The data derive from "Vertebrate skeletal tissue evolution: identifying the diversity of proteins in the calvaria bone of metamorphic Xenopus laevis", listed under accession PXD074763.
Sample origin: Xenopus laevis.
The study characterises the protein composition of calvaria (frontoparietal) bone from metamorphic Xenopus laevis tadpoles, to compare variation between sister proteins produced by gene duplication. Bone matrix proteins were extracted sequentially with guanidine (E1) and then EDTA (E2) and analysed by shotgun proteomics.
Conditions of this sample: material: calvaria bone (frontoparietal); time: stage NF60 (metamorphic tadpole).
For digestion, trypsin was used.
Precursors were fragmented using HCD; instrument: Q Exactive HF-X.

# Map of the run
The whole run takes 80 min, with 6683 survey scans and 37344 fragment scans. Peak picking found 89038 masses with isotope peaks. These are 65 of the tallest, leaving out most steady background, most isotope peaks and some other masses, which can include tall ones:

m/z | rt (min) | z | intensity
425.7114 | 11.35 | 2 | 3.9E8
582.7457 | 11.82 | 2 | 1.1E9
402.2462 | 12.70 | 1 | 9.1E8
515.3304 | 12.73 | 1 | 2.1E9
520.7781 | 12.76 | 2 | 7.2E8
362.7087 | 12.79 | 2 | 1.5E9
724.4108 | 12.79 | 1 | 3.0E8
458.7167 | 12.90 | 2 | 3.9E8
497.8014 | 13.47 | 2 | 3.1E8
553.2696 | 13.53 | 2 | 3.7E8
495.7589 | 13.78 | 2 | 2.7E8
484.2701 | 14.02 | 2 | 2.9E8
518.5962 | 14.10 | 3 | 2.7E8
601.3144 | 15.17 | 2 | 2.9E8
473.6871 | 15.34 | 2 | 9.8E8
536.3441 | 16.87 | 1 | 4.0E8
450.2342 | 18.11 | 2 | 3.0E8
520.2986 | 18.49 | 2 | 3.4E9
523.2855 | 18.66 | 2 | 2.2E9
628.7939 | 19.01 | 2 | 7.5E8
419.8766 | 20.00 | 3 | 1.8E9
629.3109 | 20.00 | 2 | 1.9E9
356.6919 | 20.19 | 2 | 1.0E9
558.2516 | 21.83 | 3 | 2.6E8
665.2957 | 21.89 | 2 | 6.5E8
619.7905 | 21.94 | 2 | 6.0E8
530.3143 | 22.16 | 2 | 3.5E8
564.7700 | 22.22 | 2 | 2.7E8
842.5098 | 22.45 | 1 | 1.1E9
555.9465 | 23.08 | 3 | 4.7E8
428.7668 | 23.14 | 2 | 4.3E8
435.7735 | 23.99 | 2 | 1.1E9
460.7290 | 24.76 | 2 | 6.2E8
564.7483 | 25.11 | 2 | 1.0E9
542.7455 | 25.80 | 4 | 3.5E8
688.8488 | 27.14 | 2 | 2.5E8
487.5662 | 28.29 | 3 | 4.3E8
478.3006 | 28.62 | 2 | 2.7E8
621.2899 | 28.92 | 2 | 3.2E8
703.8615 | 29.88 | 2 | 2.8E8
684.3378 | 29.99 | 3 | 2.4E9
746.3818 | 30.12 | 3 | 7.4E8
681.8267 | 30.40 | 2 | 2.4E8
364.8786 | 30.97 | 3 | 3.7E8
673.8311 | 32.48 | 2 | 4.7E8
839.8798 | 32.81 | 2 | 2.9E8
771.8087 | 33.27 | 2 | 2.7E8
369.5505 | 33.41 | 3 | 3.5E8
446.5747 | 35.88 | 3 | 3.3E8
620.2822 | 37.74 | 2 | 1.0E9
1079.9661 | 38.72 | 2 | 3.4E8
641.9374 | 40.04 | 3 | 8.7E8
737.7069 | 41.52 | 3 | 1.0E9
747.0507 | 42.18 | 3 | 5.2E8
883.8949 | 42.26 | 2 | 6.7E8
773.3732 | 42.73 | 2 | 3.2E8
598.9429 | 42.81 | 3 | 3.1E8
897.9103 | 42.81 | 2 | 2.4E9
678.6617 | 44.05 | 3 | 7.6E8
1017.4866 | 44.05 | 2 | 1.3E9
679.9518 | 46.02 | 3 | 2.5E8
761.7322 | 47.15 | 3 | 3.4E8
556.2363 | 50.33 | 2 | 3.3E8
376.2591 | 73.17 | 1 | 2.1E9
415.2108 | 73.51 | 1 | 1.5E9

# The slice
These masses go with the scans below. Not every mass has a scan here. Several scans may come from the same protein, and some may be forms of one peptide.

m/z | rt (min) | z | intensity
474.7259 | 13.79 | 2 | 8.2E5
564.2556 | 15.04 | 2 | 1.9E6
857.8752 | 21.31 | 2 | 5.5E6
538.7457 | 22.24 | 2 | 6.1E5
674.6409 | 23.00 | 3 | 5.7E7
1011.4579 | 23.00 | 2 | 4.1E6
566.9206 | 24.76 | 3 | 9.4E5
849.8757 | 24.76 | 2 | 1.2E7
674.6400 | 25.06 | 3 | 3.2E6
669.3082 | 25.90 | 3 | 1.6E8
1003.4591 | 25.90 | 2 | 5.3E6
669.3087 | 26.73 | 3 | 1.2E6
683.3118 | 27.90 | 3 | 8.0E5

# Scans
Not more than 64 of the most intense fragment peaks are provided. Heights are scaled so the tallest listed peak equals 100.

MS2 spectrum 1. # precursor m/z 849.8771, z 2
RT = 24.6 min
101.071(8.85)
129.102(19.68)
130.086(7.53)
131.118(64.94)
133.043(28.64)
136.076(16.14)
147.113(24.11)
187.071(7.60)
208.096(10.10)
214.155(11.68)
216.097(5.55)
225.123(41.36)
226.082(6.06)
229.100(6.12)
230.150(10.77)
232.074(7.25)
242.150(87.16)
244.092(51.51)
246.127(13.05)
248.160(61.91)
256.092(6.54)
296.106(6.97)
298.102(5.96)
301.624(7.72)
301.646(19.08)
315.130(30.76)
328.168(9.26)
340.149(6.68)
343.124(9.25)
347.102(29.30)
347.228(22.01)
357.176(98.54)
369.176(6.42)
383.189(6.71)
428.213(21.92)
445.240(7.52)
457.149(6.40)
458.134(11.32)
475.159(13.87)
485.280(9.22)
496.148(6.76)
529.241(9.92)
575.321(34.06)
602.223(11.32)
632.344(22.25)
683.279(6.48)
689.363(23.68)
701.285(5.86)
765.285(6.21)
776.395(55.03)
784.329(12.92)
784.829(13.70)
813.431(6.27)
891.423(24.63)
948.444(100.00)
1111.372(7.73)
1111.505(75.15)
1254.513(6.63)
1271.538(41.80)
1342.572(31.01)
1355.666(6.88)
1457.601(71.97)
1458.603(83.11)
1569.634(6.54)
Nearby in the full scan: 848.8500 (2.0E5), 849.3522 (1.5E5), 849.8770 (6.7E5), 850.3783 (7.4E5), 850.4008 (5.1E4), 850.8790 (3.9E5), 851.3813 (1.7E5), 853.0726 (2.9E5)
Labelled peaks: y1 147.113 | y2 248.160 | y3 347.228 | y5 575.321 | y6 632.344 | y7 689.363 | y8 776.395 | y9 891.423 | y10 948.444 | y11 1111.505 | y12 1271.538 | y13 1342.572 | y14 1457.601 | b2 242.150 | b3 357.176 | b4 428.213 | y1-H2O 129.102 | y1-NH3 130.086 | y2-H2O 230.150 | y12-NH3 1254.513 | y15-H2O++ 784.329 | b2-NH3 225.123 | b3-NH3 340.149 | a2 214.155 | internal DA 187.071 | internal QD-CO 216.097 | internal PM 229.100 | internal AC(+57.02) 232.074 | internal QD 244.092 | internal QDA 315.130 | internal PMV 328.168 | internal DAC(+57.02) 347.102 | internal QDAC(+57.02) 475.159 | internal C(+57.02)YGD 496.148 | immonium Q 101.071 | immonium C(cam) 133.043 | immonium Y 136.076 | y15-H2O++ 13C 784.829 | y14 13C 1458.603
Possible peptides: {"IQDAC(+57.02)YGDSGGPMVTK": 0.99}
Protein: Vitamin K-dependent protein C (XELAEV_18029874mg, A0A974HI22)

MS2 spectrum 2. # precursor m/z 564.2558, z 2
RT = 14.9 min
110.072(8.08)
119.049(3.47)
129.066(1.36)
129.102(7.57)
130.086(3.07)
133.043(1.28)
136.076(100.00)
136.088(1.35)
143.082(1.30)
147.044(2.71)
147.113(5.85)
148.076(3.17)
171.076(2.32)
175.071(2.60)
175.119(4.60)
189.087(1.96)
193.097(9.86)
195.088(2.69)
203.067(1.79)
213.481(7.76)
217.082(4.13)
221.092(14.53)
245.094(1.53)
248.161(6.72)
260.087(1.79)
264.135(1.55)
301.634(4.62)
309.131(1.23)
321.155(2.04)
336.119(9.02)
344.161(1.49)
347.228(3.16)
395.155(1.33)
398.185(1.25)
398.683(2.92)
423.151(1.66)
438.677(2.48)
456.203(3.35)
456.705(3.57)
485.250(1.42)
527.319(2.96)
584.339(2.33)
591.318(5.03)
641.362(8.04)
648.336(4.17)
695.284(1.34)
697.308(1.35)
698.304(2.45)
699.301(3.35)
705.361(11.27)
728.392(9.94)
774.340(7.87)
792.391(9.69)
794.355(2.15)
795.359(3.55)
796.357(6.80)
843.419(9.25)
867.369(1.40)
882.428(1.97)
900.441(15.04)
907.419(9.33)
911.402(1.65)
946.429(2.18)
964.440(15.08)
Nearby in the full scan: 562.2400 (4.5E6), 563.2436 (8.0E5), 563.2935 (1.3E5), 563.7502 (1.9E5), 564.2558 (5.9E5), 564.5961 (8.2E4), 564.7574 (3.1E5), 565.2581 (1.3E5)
Compared with scan 1, the neutral mass is about 571.24 Da lighter. The peaks in common include scan 1's y1, y2 and y3.
Labelled peaks: y1 147.113 | y2 248.161 | y3 347.228 | y5 591.318 | y6 648.336 | y7 705.361 | y8 792.391 | y9 907.419 | y10 964.440 | b2 221.092 | b3 336.119 | b4 423.151 | y1-H2O 129.102 | y1-NH3 130.086 | y5-CH4SO 527.319 | y6-CH4SO 584.339 | y7-CH4SO 641.362 | y8-CH4SO 728.392 | y9-CH4SO 843.419 | y10-CH4SO 900.441 | y10-H2O 946.429 | a2 193.097 | a4 395.155 | internal DS-CO 175.071 | internal DS 203.067 | internal PM(+15.99) 245.094 | internal GDS 260.087 | internal PM(+15.99)V 344.161 | immonium Y 136.076
Possible peptides: {"YGDSGGPM(+15.99)VTK": 0.75, "YGDSGGP(+15.99)MVTK": 0.25}
Protein: Vitamin K-dependent protein C (XELAEV_18029874mg, A0A974HI22)

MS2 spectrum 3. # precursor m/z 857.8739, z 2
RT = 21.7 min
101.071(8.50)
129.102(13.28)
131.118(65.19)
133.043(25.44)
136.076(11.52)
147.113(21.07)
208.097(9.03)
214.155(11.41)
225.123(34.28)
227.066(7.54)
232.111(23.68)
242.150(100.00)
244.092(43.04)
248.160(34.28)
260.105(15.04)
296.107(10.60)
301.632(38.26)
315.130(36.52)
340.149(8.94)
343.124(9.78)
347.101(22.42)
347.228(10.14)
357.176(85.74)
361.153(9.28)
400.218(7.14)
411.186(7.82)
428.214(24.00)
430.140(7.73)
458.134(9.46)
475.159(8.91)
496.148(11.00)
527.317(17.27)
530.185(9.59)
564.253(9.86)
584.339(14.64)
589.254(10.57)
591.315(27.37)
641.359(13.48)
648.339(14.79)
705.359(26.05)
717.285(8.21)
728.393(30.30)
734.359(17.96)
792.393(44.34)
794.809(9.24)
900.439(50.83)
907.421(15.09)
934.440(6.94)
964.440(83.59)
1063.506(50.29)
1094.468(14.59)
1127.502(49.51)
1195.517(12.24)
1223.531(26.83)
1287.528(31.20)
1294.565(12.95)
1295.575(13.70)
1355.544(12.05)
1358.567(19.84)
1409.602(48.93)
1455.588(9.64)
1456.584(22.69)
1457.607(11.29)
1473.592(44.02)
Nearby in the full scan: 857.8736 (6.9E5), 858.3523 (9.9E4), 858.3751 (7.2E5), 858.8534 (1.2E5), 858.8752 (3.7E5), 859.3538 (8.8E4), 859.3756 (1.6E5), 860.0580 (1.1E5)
Relative to scan 1, the neutral mass is about 15.99 Da heavier. Recurring here: that scan's b2, b3, b4, y1, y2 and y3. Moved by the same mass: that scan's y5 to 591.315, y6 to 648.339, y7 to 705.359, y8 to 792.393, y9 to 907.421.
Labelled peaks: y1 147.113 | y2 248.160 | y3 347.228 | y5 591.315 | y6 648.339 | y7 705.359 | y8 792.393 | y9 907.421 | y10 964.440 | y11 1127.502 | y11++ 564.253 | y12 1287.528 | y13 1358.567 | y14 1473.592 | b2 242.150 | b3 357.176 | b4 428.214 | y1-H2O 129.102 | y5-CH4SO 527.317 | y6-CH4SO 584.339 | y7-CH4SO 641.359 | y8-CH4SO 728.393 | y10-CH4SO 900.439 | y11-CH4SO 1063.506 | y12-CH4SO 1223.531 | y13-CH4SO 1294.565 | y14-CH4SO 1409.602 | y14-H2O 1455.588 | y14-NH3 1456.584 | b2-NH3 225.123 | b3-NH3 340.149 | b4-NH3 411.186 | a2 214.155 | a4 400.218 | internal QD 244.092 | internal QDA 315.130 | internal DAC(+57.02) 347.101 | internal QDAC(+57.02) 475.159 | internal C(+57.02)YGD 496.148 | immonium Q 101.071 | immonium C(cam) 133.043 | immonium Y 136.076 | y13-CH4SO 13C 1295.575
Possible peptides: {"IQDAC(+57.02)YGDSGGPM(+15.99)VTK": 0.75, "IQDAC(+57.02)YGDSGGP(+15.99)MVTK": 0.25}
Protein: Vitamin K-dependent protein C (XELAEV_18029874mg, A0A974HI22)

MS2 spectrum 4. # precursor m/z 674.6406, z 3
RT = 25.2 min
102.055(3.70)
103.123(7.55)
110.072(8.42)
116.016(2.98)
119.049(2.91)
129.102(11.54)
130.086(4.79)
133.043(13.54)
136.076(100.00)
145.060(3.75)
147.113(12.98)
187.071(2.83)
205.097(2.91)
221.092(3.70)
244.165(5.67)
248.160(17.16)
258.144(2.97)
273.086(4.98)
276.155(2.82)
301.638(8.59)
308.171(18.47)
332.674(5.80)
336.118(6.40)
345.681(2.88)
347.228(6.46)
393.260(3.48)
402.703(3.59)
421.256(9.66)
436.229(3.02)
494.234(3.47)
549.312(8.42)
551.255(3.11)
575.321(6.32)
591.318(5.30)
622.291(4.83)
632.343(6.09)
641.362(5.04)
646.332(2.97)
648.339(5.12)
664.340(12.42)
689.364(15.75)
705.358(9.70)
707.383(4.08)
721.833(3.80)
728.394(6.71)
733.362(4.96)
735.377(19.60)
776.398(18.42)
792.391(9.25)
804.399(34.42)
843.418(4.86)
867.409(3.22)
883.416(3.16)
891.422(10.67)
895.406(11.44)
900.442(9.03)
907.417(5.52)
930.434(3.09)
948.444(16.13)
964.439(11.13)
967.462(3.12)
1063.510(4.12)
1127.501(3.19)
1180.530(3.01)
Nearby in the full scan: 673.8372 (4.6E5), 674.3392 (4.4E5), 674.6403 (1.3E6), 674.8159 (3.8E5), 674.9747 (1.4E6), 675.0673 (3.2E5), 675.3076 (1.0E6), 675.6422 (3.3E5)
Relative to scan 1, this peptide measures about 323.16 Da heavier. The peaks in common include that scan's y1, y2 and y3.
Labelled peaks: y1 147.113 | y2 248.160 | y3 347.228 | y5 591.318 | y6 648.339 | y7 705.358 | y8 792.391 | y9 907.417 | y10 964.439 | y11 1127.501 | b3 308.171 | b4 421.256 | b5 549.312 | b6 664.340 | b6++ 332.674 | b7 735.377 | b8 895.406 | y1-H2O 129.102 | y1-NH3 130.086 | y7-CH4SO 641.362 | y8-CH4SO 728.394 | y9-CH4SO 843.418 | y10-CH4SO 900.442 | y11-CH4SO 1063.510 | b6-H2O 646.332 | a4 393.260 | a7 707.383 | a8 867.409 | internal SG 145.060 | internal DA 187.071 | internal YG 221.092 | internal YGD 336.118 | internal GHIQ 436.229 | internal HIQD 494.234 | immonium H 110.072 | immonium C(cam) 133.043 | immonium Y 136.076
Possible peptides: {"LGHIQDAC(+57.02)YGDSGGPM(+15.99)VTK": 0.99}
Protein: Vitamin K-dependent protein C (XELAEV_18029874mg, A0A974HI22)

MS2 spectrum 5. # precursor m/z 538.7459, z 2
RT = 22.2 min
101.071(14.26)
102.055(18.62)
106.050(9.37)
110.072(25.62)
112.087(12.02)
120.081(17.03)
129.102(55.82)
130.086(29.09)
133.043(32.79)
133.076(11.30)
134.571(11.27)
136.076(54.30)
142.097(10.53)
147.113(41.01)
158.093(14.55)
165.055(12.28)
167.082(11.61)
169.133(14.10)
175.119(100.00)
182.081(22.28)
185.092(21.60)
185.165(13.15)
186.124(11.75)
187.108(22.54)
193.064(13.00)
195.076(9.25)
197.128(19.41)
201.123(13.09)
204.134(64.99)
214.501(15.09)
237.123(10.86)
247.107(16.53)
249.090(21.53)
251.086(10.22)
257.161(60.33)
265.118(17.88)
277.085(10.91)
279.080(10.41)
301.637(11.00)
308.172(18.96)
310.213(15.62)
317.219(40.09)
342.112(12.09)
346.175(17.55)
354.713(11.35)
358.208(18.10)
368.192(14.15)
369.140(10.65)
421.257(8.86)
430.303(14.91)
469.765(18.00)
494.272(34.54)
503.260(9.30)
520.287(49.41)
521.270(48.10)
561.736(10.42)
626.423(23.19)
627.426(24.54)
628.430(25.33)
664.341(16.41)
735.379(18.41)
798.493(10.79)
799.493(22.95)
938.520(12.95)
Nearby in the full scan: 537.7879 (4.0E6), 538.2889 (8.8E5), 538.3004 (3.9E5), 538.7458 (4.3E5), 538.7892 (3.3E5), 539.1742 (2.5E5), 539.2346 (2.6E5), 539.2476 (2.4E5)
Against scan 4, this peptide measures about 945.42 Da lighter. Recurring here: scan 4's b3, b4, b6 and b7. Moved by the same mass: that scan's y11 to 182.081 (y1 here).
Labelled peaks: y1 182.081 | y2 342.112 | b3 308.172 | b4 421.257 | b6 664.341 | b7 735.379 | b7++ 368.192 | immonium Q 101.071 | immonium H 110.072 | immonium C(cam) 133.043 | immonium Y 136.076
Possible peptides: {"LGHIQDAC(+57.02)Y": 0.80, "other": 0.20}
Protein: Vitamin K-dependent protein C (XELAEV_18029874mg, A0A974HI22), if the peptide is right

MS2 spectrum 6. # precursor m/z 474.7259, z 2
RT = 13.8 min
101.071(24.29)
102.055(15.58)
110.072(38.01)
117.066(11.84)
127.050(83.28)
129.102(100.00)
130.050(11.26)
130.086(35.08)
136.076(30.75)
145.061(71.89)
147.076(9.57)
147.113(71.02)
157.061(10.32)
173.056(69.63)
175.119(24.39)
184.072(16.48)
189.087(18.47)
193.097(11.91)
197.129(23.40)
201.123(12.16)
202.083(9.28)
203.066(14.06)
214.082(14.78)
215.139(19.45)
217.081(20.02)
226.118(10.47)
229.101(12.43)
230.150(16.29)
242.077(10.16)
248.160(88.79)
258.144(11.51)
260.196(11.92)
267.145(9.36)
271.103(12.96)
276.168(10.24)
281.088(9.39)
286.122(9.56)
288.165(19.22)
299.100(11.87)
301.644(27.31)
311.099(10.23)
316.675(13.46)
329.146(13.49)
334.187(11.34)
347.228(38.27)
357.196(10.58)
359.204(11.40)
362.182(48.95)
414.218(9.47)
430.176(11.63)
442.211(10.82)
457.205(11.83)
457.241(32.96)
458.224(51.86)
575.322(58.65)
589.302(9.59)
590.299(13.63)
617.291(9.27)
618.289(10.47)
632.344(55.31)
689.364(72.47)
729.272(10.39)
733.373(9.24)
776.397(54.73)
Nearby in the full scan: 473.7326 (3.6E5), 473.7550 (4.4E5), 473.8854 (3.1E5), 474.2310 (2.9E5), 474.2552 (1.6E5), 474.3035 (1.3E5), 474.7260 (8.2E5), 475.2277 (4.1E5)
Against scan 1, the neutral mass is about 750.30 Da lighter. Recurring here: that scan's y1, y2, y3, y5, y6, y7 and y8.
Labelled peaks: y1 147.113 | y2 248.160 | y3 347.228 | y5 575.322 | y5++ 288.165 | y6 632.344 | y6++ 316.675 | y7 689.364 | y8 776.397 | b2 173.056 | y1-H2O 129.102 | y1-NH3 130.086 | y2-H2O 230.150 | b3-H2O 242.077 | b4-H2O 299.100 | a2 145.061 | internal SGG-H2O 184.072 | internal VT 201.123 | internal SGG 202.083 | internal DS 203.066 | internal PM 229.101 | internal GPM 286.122
Possible peptides: {"GDSGGPMVTK": 0.99}
Protein: Vitamin K-dependent protein C (XELAEV_18029874mg, A0A974HI22)

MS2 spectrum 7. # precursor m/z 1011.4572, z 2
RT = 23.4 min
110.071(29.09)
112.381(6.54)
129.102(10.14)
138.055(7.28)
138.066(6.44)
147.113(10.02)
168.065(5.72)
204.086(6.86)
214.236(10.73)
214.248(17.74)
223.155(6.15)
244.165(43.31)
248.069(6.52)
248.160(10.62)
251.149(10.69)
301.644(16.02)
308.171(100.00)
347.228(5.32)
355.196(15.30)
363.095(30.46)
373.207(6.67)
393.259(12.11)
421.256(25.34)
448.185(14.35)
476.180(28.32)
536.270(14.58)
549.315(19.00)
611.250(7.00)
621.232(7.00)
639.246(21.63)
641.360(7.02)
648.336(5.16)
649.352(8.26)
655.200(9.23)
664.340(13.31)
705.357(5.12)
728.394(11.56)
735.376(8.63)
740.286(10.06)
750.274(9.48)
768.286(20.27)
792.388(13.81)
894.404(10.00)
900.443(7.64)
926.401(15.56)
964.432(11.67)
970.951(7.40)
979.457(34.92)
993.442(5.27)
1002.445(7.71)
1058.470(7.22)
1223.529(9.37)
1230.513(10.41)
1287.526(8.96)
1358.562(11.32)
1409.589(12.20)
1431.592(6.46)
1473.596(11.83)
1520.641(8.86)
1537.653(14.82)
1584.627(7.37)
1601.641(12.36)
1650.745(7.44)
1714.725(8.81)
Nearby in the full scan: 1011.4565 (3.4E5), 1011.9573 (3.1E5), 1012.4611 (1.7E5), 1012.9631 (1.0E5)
Same neutral mass as scan 4, in a different charge state, but 2 min earlier. Recurring here: that scan's b7, y1, y2, y3, y6, y7, y8 and y10.
Labelled peaks: y1 147.113 | y2 248.160 | y3 347.228 | y6 648.336 | y7 705.357 | y8 792.388 | y10 964.432 | y12 1287.526 | y13 1358.562 | y14 1473.596 | y15 1601.641 | y16 1714.725 | y17++ 926.401 | b3 308.171 | b4 421.256 | b5 549.315 | b6 664.340 | b7 735.376 | b9 1058.470 | b11 1230.513 | b14 1431.592 | y1-H2O 129.102 | y7-CH4SO 641.360 | y8-CH4SO 728.394 | y10-CH4SO 900.443 | y12-CH4SO 1223.529 | y14-CH4SO 1409.589 | y15-CH4SO 1537.653 | y15-NH3 1584.627 | y16-CH4SO 1650.745 | y17-CH4SO++ 894.404 | a4 393.259 | parent-CH4SO++ 979.457 | parent-H2O++ 1002.445 | internal HI-CO 223.155 | internal HI 251.149 | immonium H 110.071
Possible peptides: {"LGHIQDAC(+57.02)YGDSGGPM(+15.99)VTK": 0.99}
Protein: Vitamin K-dependent protein C (XELAEV_18029874mg, A0A974HI22)

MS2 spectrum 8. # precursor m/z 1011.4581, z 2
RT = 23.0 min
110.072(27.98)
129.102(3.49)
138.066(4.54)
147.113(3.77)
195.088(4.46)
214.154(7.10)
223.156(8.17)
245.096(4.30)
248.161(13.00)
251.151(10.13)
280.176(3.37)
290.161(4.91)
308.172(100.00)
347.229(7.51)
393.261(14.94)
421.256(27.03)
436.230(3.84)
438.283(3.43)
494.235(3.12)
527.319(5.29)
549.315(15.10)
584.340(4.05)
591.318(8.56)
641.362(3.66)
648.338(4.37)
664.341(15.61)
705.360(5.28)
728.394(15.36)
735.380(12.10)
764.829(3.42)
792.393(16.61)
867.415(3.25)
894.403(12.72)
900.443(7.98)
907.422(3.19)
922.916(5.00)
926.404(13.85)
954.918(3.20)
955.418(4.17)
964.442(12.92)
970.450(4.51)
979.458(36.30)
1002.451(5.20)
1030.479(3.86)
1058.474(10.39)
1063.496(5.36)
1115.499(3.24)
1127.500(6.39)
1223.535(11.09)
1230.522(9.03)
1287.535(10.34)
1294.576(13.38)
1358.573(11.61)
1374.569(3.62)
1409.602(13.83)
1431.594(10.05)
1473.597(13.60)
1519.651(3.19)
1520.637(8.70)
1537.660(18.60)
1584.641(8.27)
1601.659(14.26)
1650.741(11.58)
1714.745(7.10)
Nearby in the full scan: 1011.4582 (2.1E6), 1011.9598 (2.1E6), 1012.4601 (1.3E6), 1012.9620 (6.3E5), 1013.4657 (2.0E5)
Same neutral mass as scan 4, at another charge, but 2 min earlier. The peaks in common include scan 4's y3, y5, y6, y7, y8, y9, y10 and y11.
Labelled peaks: y1 147.113 | y2 248.161 | y3 347.229 | y5 591.318 | y6 648.338 | y7 705.360 | y8 792.393 | y9 907.422 | y10 964.442 | y11 1127.500 | y12 1287.535 | y13 1358.573 | y14 1473.597 | y15 1601.659 | y16 1714.745 | y17++ 926.404 | y18++ 954.918 | b3 308.172 | b4 421.256 | b5 549.315 | b6 664.341 | b7 735.380 | b9 1058.474 | b10 1115.499 | b11 1230.522 | b13 1374.569 | b14 1431.594 | b15++ 764.829 | y1-H2O 129.102 | y5-CH4SO 527.319 | y6-CH4SO 584.340 | y7-CH4SO 641.362 | y8-CH4SO 728.394 | y10-CH4SO 900.443 | y12-CH4SO 1223.535 | y13-CH4SO 1294.576 | y14-CH4SO 1409.602 | y15-CH4SO 1537.660 | y15-NH3 1584.641 | y16-CH4SO 1650.741 | y17-CH4SO++ 894.403 | y18-CH4SO++ 922.916 | b3-H2O 290.161 | a3 280.176 | a4 393.261 | a9 1030.479 | parent-CH4SO++ 979.458 | parent-H2O++ 1002.451 | internal GH 195.088 | internal HI-CO 223.156 | internal PM(+15.99) 245.096 | internal HI 251.151 | internal GHIQ 436.230 | internal HIQD 494.235 | immonium H 110.072 | y18++ 13C 955.418
Possible peptides: {"LGHIQDAC(+57.02)YGDSGGPM(+15.99)VTK": 0.99}
Protein: Vitamin K-dependent protein C (XELAEV_18029874mg, A0A974HI22)

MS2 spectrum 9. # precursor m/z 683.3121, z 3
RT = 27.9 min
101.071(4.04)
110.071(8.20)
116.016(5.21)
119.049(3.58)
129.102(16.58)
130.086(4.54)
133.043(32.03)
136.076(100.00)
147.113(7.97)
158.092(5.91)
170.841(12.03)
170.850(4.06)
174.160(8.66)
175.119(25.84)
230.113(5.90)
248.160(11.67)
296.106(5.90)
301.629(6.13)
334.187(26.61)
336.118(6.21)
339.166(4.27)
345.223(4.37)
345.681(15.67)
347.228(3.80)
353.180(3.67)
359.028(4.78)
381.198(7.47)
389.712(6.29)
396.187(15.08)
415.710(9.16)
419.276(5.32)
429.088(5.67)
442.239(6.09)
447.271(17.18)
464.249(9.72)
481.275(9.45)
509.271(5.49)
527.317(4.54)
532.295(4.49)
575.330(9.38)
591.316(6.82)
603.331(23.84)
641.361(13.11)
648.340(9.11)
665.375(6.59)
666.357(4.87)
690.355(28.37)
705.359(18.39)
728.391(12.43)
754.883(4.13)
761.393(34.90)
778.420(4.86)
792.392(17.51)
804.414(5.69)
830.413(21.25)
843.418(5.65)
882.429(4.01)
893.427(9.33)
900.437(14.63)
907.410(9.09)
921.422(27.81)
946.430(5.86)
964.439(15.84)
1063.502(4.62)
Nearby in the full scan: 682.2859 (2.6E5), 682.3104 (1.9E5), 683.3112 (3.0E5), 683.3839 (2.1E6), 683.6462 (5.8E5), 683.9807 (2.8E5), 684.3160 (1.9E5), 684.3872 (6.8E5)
Relative to scan 8, the neutral mass is about 26.01 Da heavier. Shared peaks include that scan's y2, y3, y5, y6, y7, y8, y9 and y10. Shifted by that mass: scan 8's b3 to 334.187, b4 to 447.271, b5 to 575.330, b6 to 690.355, b7 to 761.393.
Labelled peaks: y1 147.113 | y2 248.160 | y3 347.228 | y5 591.316 | y6 648.340 | y7 705.359 | y7++ 353.180 | y8 792.392 | y9 907.410 | y10 964.439 | b3 334.187 | b4 447.271 | b5 575.330 | b6 690.355 | b6++ 345.681 | b7 761.393 | b7++ 381.198 | b8 921.422 | y1-H2O 129.102 | y1-NH3 130.086 | y5-CH4SO 527.317 | y7-CH4SO 641.361 | y8-CH4SO 728.391 | y9-CH4SO 843.418 | y10-CH4SO 900.437 | y10-H2O 946.430 | y11-CH4SO 1063.502 | a4 419.276 | a8 893.427 | internal YGD 336.118 | immonium Q 101.071 | immonium H 110.071 | immonium C(cam) 133.043 | immonium Y 136.076
Possible peptides: {"(+26.02)-LGHIQDAC(+57.02)YGDSGGPM(+15.99)VTK": 0.65, "(+26.02)-LGHIQDAC(+57.02)YGDSGGP(+15.99)MVTK": 0.20}
Protein: Vitamin K-dependent protein C (XELAEV_18029874mg, A0A974HI22)

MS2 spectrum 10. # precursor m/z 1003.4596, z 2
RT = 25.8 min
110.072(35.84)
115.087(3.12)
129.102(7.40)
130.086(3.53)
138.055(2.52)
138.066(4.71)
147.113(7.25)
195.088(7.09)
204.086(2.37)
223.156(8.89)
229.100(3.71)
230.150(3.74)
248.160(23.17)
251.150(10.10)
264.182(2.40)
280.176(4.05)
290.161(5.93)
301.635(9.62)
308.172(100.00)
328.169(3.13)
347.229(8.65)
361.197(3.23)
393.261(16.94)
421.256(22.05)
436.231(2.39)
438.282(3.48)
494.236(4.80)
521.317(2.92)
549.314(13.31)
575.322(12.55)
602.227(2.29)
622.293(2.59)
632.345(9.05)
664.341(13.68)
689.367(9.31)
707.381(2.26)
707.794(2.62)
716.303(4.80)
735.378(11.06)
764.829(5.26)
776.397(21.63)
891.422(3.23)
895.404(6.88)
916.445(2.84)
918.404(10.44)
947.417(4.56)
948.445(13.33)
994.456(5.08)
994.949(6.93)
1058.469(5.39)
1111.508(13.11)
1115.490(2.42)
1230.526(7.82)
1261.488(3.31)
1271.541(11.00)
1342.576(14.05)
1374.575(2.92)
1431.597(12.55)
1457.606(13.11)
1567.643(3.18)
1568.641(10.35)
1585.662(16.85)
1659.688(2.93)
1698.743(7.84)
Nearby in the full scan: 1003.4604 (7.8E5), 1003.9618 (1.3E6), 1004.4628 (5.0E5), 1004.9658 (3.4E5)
Relative to scan 7, this peptide measures about 16.00 Da lighter. Recurring here: scan 7's b6, b7, b9, b11, b14, y1, y2 and y3. Shifted by that mass: scan 7's y6 to 632.345, y7 to 689.367, y8 to 776.397, y10 to 948.445, y12 to 1271.541.
Labelled peaks: y1 147.113 | y2 248.160 | y3 347.229 | y5 575.322 | y6 632.345 | y7 689.367 | y8 776.397 | y9 891.422 | y10 948.445 | y11 1111.508 | y12 1271.541 | y13 1342.576 | y14 1457.606 | y15 1585.662 | y16 1698.743 | y17++ 918.404 | b3 308.172 | b4 421.256 | b5 549.314 | b6 664.341 | b7 735.378 | b8 895.404 | b9 1058.469 | b10 1115.490 | b11 1230.526 | b13 1374.575 | b14 1431.597 | b14++ 716.303 | b15++ 764.829 | b16 1659.688 | y1-H2O 129.102 | y1-NH3 130.086 | y2-H2O 230.150 | y15-H2O 1567.643 | y15-NH3 1568.641 | b3-H2O 290.161 | b14-NH3++ 707.794 | a3 280.176 | a4 393.261 | a5 521.317 | a7 707.381 | parent-H2O++ 994.456 | parent-NH3++ 994.949 | internal GH 195.088 | internal HI-CO 223.156 | internal PM 229.100 | internal HI 251.150 | internal PMV 328.169 | internal GHIQ 436.231 | internal HIQD 494.236 | immonium H 110.072
Possible peptides: {"LGHIQDAC(+57.02)YGDSGGPMVTK": 0.99}
Protein: Vitamin K-dependent protein C (XELAEV_18029874mg, A0A974HI22)

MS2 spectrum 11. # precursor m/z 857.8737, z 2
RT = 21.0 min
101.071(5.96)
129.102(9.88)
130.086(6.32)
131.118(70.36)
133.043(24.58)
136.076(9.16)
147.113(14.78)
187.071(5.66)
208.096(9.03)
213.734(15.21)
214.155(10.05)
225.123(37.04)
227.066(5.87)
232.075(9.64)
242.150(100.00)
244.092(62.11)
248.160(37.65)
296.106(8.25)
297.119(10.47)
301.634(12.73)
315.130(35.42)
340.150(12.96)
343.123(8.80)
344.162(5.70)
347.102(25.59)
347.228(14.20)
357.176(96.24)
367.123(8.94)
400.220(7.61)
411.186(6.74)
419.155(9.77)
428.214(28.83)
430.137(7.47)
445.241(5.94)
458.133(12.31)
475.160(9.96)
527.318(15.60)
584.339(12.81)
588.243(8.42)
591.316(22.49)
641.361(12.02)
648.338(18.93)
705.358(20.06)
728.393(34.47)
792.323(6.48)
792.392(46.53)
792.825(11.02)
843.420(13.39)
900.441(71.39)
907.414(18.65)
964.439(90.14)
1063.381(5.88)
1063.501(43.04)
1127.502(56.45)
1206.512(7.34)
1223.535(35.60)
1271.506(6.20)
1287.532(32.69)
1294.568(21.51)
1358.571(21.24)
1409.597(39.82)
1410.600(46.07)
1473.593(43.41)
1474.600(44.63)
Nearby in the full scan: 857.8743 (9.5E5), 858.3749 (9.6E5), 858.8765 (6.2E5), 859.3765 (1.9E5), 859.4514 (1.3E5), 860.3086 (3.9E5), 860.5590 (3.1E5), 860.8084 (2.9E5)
Against scan 1, this peptide measures about 15.99 Da heavier. Shared peaks include that scan's b2, b3, b4, y1, y2 and y3. Moved by the same mass: scan 1's y5 to 591.316, y6 to 648.338, y7 to 705.358, y8 to 792.392, y9 to 907.414.
Labelled peaks: y1 147.113 | y2 248.160 | y3 347.228 | y5 591.316 | y6 648.338 | y7 705.358 | y8 792.392 | y9 907.414 | y10 964.439 | y11 1127.502 | y12 1287.532 | y13 1358.571 | y14 1473.593 | b2 242.150 | b3 357.176 | b4 428.214 | b5 588.243 | y1-H2O 129.102 | y1-NH3 130.086 | y5-CH4SO 527.318 | y6-CH4SO 584.339 | y7-CH4SO 641.361 | y8-CH4SO 728.393 | y9-CH4SO 843.420 | y10-CH4SO 900.441 | y11-CH4SO 1063.501 | y12-CH4SO 1223.535 | y13-CH4SO 1294.568 | y14-CH4SO 1409.597 | y15-H2O++ 792.323 | y15-NH3++ 792.825 | b2-NH3 225.123 | b3-NH3 340.150 | b4-NH3 411.186 | a2 214.155 | a4 400.220 | internal DA 187.071 | internal AC(+57.02) 232.075 | internal QD 244.092 | internal QDA 315.130 | internal PM(+15.99)V 344.162 | internal DAC(+57.02) 347.102 | internal QDAC(+57.02) 475.160 | immonium Q 101.071 | immonium C(cam) 133.043 | immonium Y 136.076 | y14-CH4SO 13C 1410.600 | y14 13C 1474.600
Possible peptides: {"IQDAC(+57.02)YGDSGGPM(+15.99)VTK": 0.60, "IQDAC(+57.02)YGDSGGP(+15.99)MVTK": 0.35}
Protein: Vitamin K-dependent protein C (XELAEV_18029874mg, A0A974HI22)

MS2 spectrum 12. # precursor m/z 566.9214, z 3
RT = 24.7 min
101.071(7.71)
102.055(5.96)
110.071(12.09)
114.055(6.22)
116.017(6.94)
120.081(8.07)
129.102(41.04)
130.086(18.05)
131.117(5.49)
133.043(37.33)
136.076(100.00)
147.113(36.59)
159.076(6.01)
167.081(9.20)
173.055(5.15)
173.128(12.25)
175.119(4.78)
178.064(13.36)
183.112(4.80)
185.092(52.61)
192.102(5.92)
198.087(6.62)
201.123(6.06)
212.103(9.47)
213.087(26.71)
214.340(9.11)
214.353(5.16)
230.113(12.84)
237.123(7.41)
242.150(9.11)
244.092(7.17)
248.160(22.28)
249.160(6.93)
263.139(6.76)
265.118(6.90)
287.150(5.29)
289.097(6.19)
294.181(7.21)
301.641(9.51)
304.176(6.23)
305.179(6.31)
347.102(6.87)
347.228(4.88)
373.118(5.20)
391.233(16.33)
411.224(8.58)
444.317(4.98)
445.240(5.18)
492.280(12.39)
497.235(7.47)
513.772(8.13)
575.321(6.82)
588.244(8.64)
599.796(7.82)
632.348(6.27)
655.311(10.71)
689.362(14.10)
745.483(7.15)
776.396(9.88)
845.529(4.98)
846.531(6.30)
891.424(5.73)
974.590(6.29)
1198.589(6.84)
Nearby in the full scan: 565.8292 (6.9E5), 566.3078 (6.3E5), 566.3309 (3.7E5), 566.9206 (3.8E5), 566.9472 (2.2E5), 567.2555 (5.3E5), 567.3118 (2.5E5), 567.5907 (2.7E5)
The same neutral mass as scan 1, in a different charge state and at about the same time. Recurring here: scan 1's y1, y2, y3, y5, y6, y7, y8 and y9.
Labelled peaks: y1 147.113 | y2 248.160 | y3 347.228 | y5 575.321 | y6 632.348 | y7 689.362 | y8 776.396 | y9 891.424 | b2 242.150 | b5 588.244 | y1-H2O 129.102 | y1-NH3 130.086 | internal GGP 212.103 | internal DAC(+57.02) 347.102 | immonium Q 101.071 | immonium C(cam) 133.043 | immonium Y 136.076
Possible peptides: {"IQDAC(+57.02)YGDSGGPMVTK": 0.99}
Protein: Vitamin K-dependent protein C (XELAEV_18029874mg, A0A974HI22)

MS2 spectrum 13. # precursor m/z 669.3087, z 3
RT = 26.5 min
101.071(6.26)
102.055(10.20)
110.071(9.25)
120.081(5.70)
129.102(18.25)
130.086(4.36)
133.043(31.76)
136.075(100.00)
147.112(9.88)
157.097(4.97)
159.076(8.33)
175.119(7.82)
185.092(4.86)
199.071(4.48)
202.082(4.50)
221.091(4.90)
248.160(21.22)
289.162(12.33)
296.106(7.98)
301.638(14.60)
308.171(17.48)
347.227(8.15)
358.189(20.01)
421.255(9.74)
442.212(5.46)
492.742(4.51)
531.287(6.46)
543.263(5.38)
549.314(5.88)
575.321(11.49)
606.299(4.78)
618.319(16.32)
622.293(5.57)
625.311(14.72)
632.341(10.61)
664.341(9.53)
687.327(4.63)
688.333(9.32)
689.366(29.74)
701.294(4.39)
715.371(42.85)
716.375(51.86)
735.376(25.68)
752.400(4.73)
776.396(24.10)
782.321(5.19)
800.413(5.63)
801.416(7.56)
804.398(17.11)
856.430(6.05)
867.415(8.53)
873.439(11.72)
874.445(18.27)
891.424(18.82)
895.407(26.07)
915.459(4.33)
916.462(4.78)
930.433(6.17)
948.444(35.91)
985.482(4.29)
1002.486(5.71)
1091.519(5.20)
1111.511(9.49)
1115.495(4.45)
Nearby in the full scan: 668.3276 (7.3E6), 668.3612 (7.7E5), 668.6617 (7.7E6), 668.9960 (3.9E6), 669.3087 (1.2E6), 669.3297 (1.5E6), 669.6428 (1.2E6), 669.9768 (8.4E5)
The same neutral mass as scan 10, in a different charge state. The peaks in common include that scan's y3, y5, y6, y7, y8, y9, y10 and y11.
Labelled peaks: y1 147.112 | y2 248.160 | y3 347.227 | y5 575.321 | y6 632.341 | y7 689.366 | y8 776.396 | y9 891.424 | y10 948.444 | y11 1111.511 | b3 308.171 | b4 421.255 | b5 549.314 | b6 664.341 | b7 735.376 | b8 895.407 | b10 1115.495 | y1-H2O 129.102 | y1-NH3 130.086 | y10-H2O 930.433 | a8 867.415 | internal SGG 202.082 | internal YG 221.091 | immonium Q 101.071 | immonium H 110.071 | immonium C(cam) 133.043 | immonium Y 136.075
Possible peptides: {"LGHIQDAC(+57.02)YGDSGGPMVTK": 0.99}
Protein: Vitamin K-dependent protein C (XELAEV_18029874mg, A0A974HI22)
Another precursor seems to contribute: KSVEDQLNSEGTPSLENR, 3+, precursor 668.33. Ions: y1 175.119 | y2 289.162 | y4 531.287 | y5 618.319 | b6 687.327 | y6 715.371 | b7 800.413 | y8 873.439 | y9 1002.486

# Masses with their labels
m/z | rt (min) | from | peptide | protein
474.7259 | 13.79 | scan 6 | GDSGGPMVTK | Vitamin K-dependent protein C (A0A974HI22)
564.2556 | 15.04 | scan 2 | YGDSGGPM(+15.99)VTK (site uncertain) | Vitamin K-dependent protein C (A0A974HI22)
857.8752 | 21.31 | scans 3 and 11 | IQDAC(+57.02)YGDSGGPM(+15.99)VTK (site uncertain) | Vitamin K-dependent protein C (A0A974HI22)
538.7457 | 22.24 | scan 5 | LGHIQDAC(+57.02)Y (uncertain) | Vitamin K-dependent protein C (A0A974HI22), if the peptide is right
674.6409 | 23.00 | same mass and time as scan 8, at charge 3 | LGHIQDAC(+57.02)YGDSGGPM(+15.99)VTK | Vitamin K-dependent protein C (A0A974HI22)
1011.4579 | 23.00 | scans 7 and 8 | LGHIQDAC(+57.02)YGDSGGPM(+15.99)VTK | Vitamin K-dependent protein C (A0A974HI22)
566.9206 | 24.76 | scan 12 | IQDAC(+57.02)YGDSGGPMVTK | Vitamin K-dependent protein C (A0A974HI22)
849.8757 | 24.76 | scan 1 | IQDAC(+57.02)YGDSGGPMVTK | Vitamin K-dependent protein C (A0A974HI22)
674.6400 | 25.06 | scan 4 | LGHIQDAC(+57.02)YGDSGGPM(+15.99)VTK | Vitamin K-dependent protein C (A0A974HI22)
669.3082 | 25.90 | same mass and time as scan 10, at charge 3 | LGHIQDAC(+57.02)YGDSGGPMVTK | Vitamin K-dependent protein C (A0A974HI22)
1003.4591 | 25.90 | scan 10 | LGHIQDAC(+57.02)YGDSGGPMVTK | Vitamin K-dependent protein C (A0A974HI22)
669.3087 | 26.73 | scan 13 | LGHIQDAC(+57.02)YGDSGGPMVTK | Vitamin K-dependent protein C (A0A974HI22)
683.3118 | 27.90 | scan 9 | (+26.02)-LGHIQDAC(+57.02)YGDSGGPM(+15.99)VTK (site uncertain) | Vitamin K-dependent protein C (A0A974HI22)

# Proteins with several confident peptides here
- Scans 1, 2, 3, 4, 6, 7, 8, 9, 10, 11, 12 and 13: 4 peptides of Vitamin K-dependent protein C (XELAEV_18029874mg, A0A974HI22). These scans cover residues 370-388 of its 455 residues. Scan 5 may belong here too.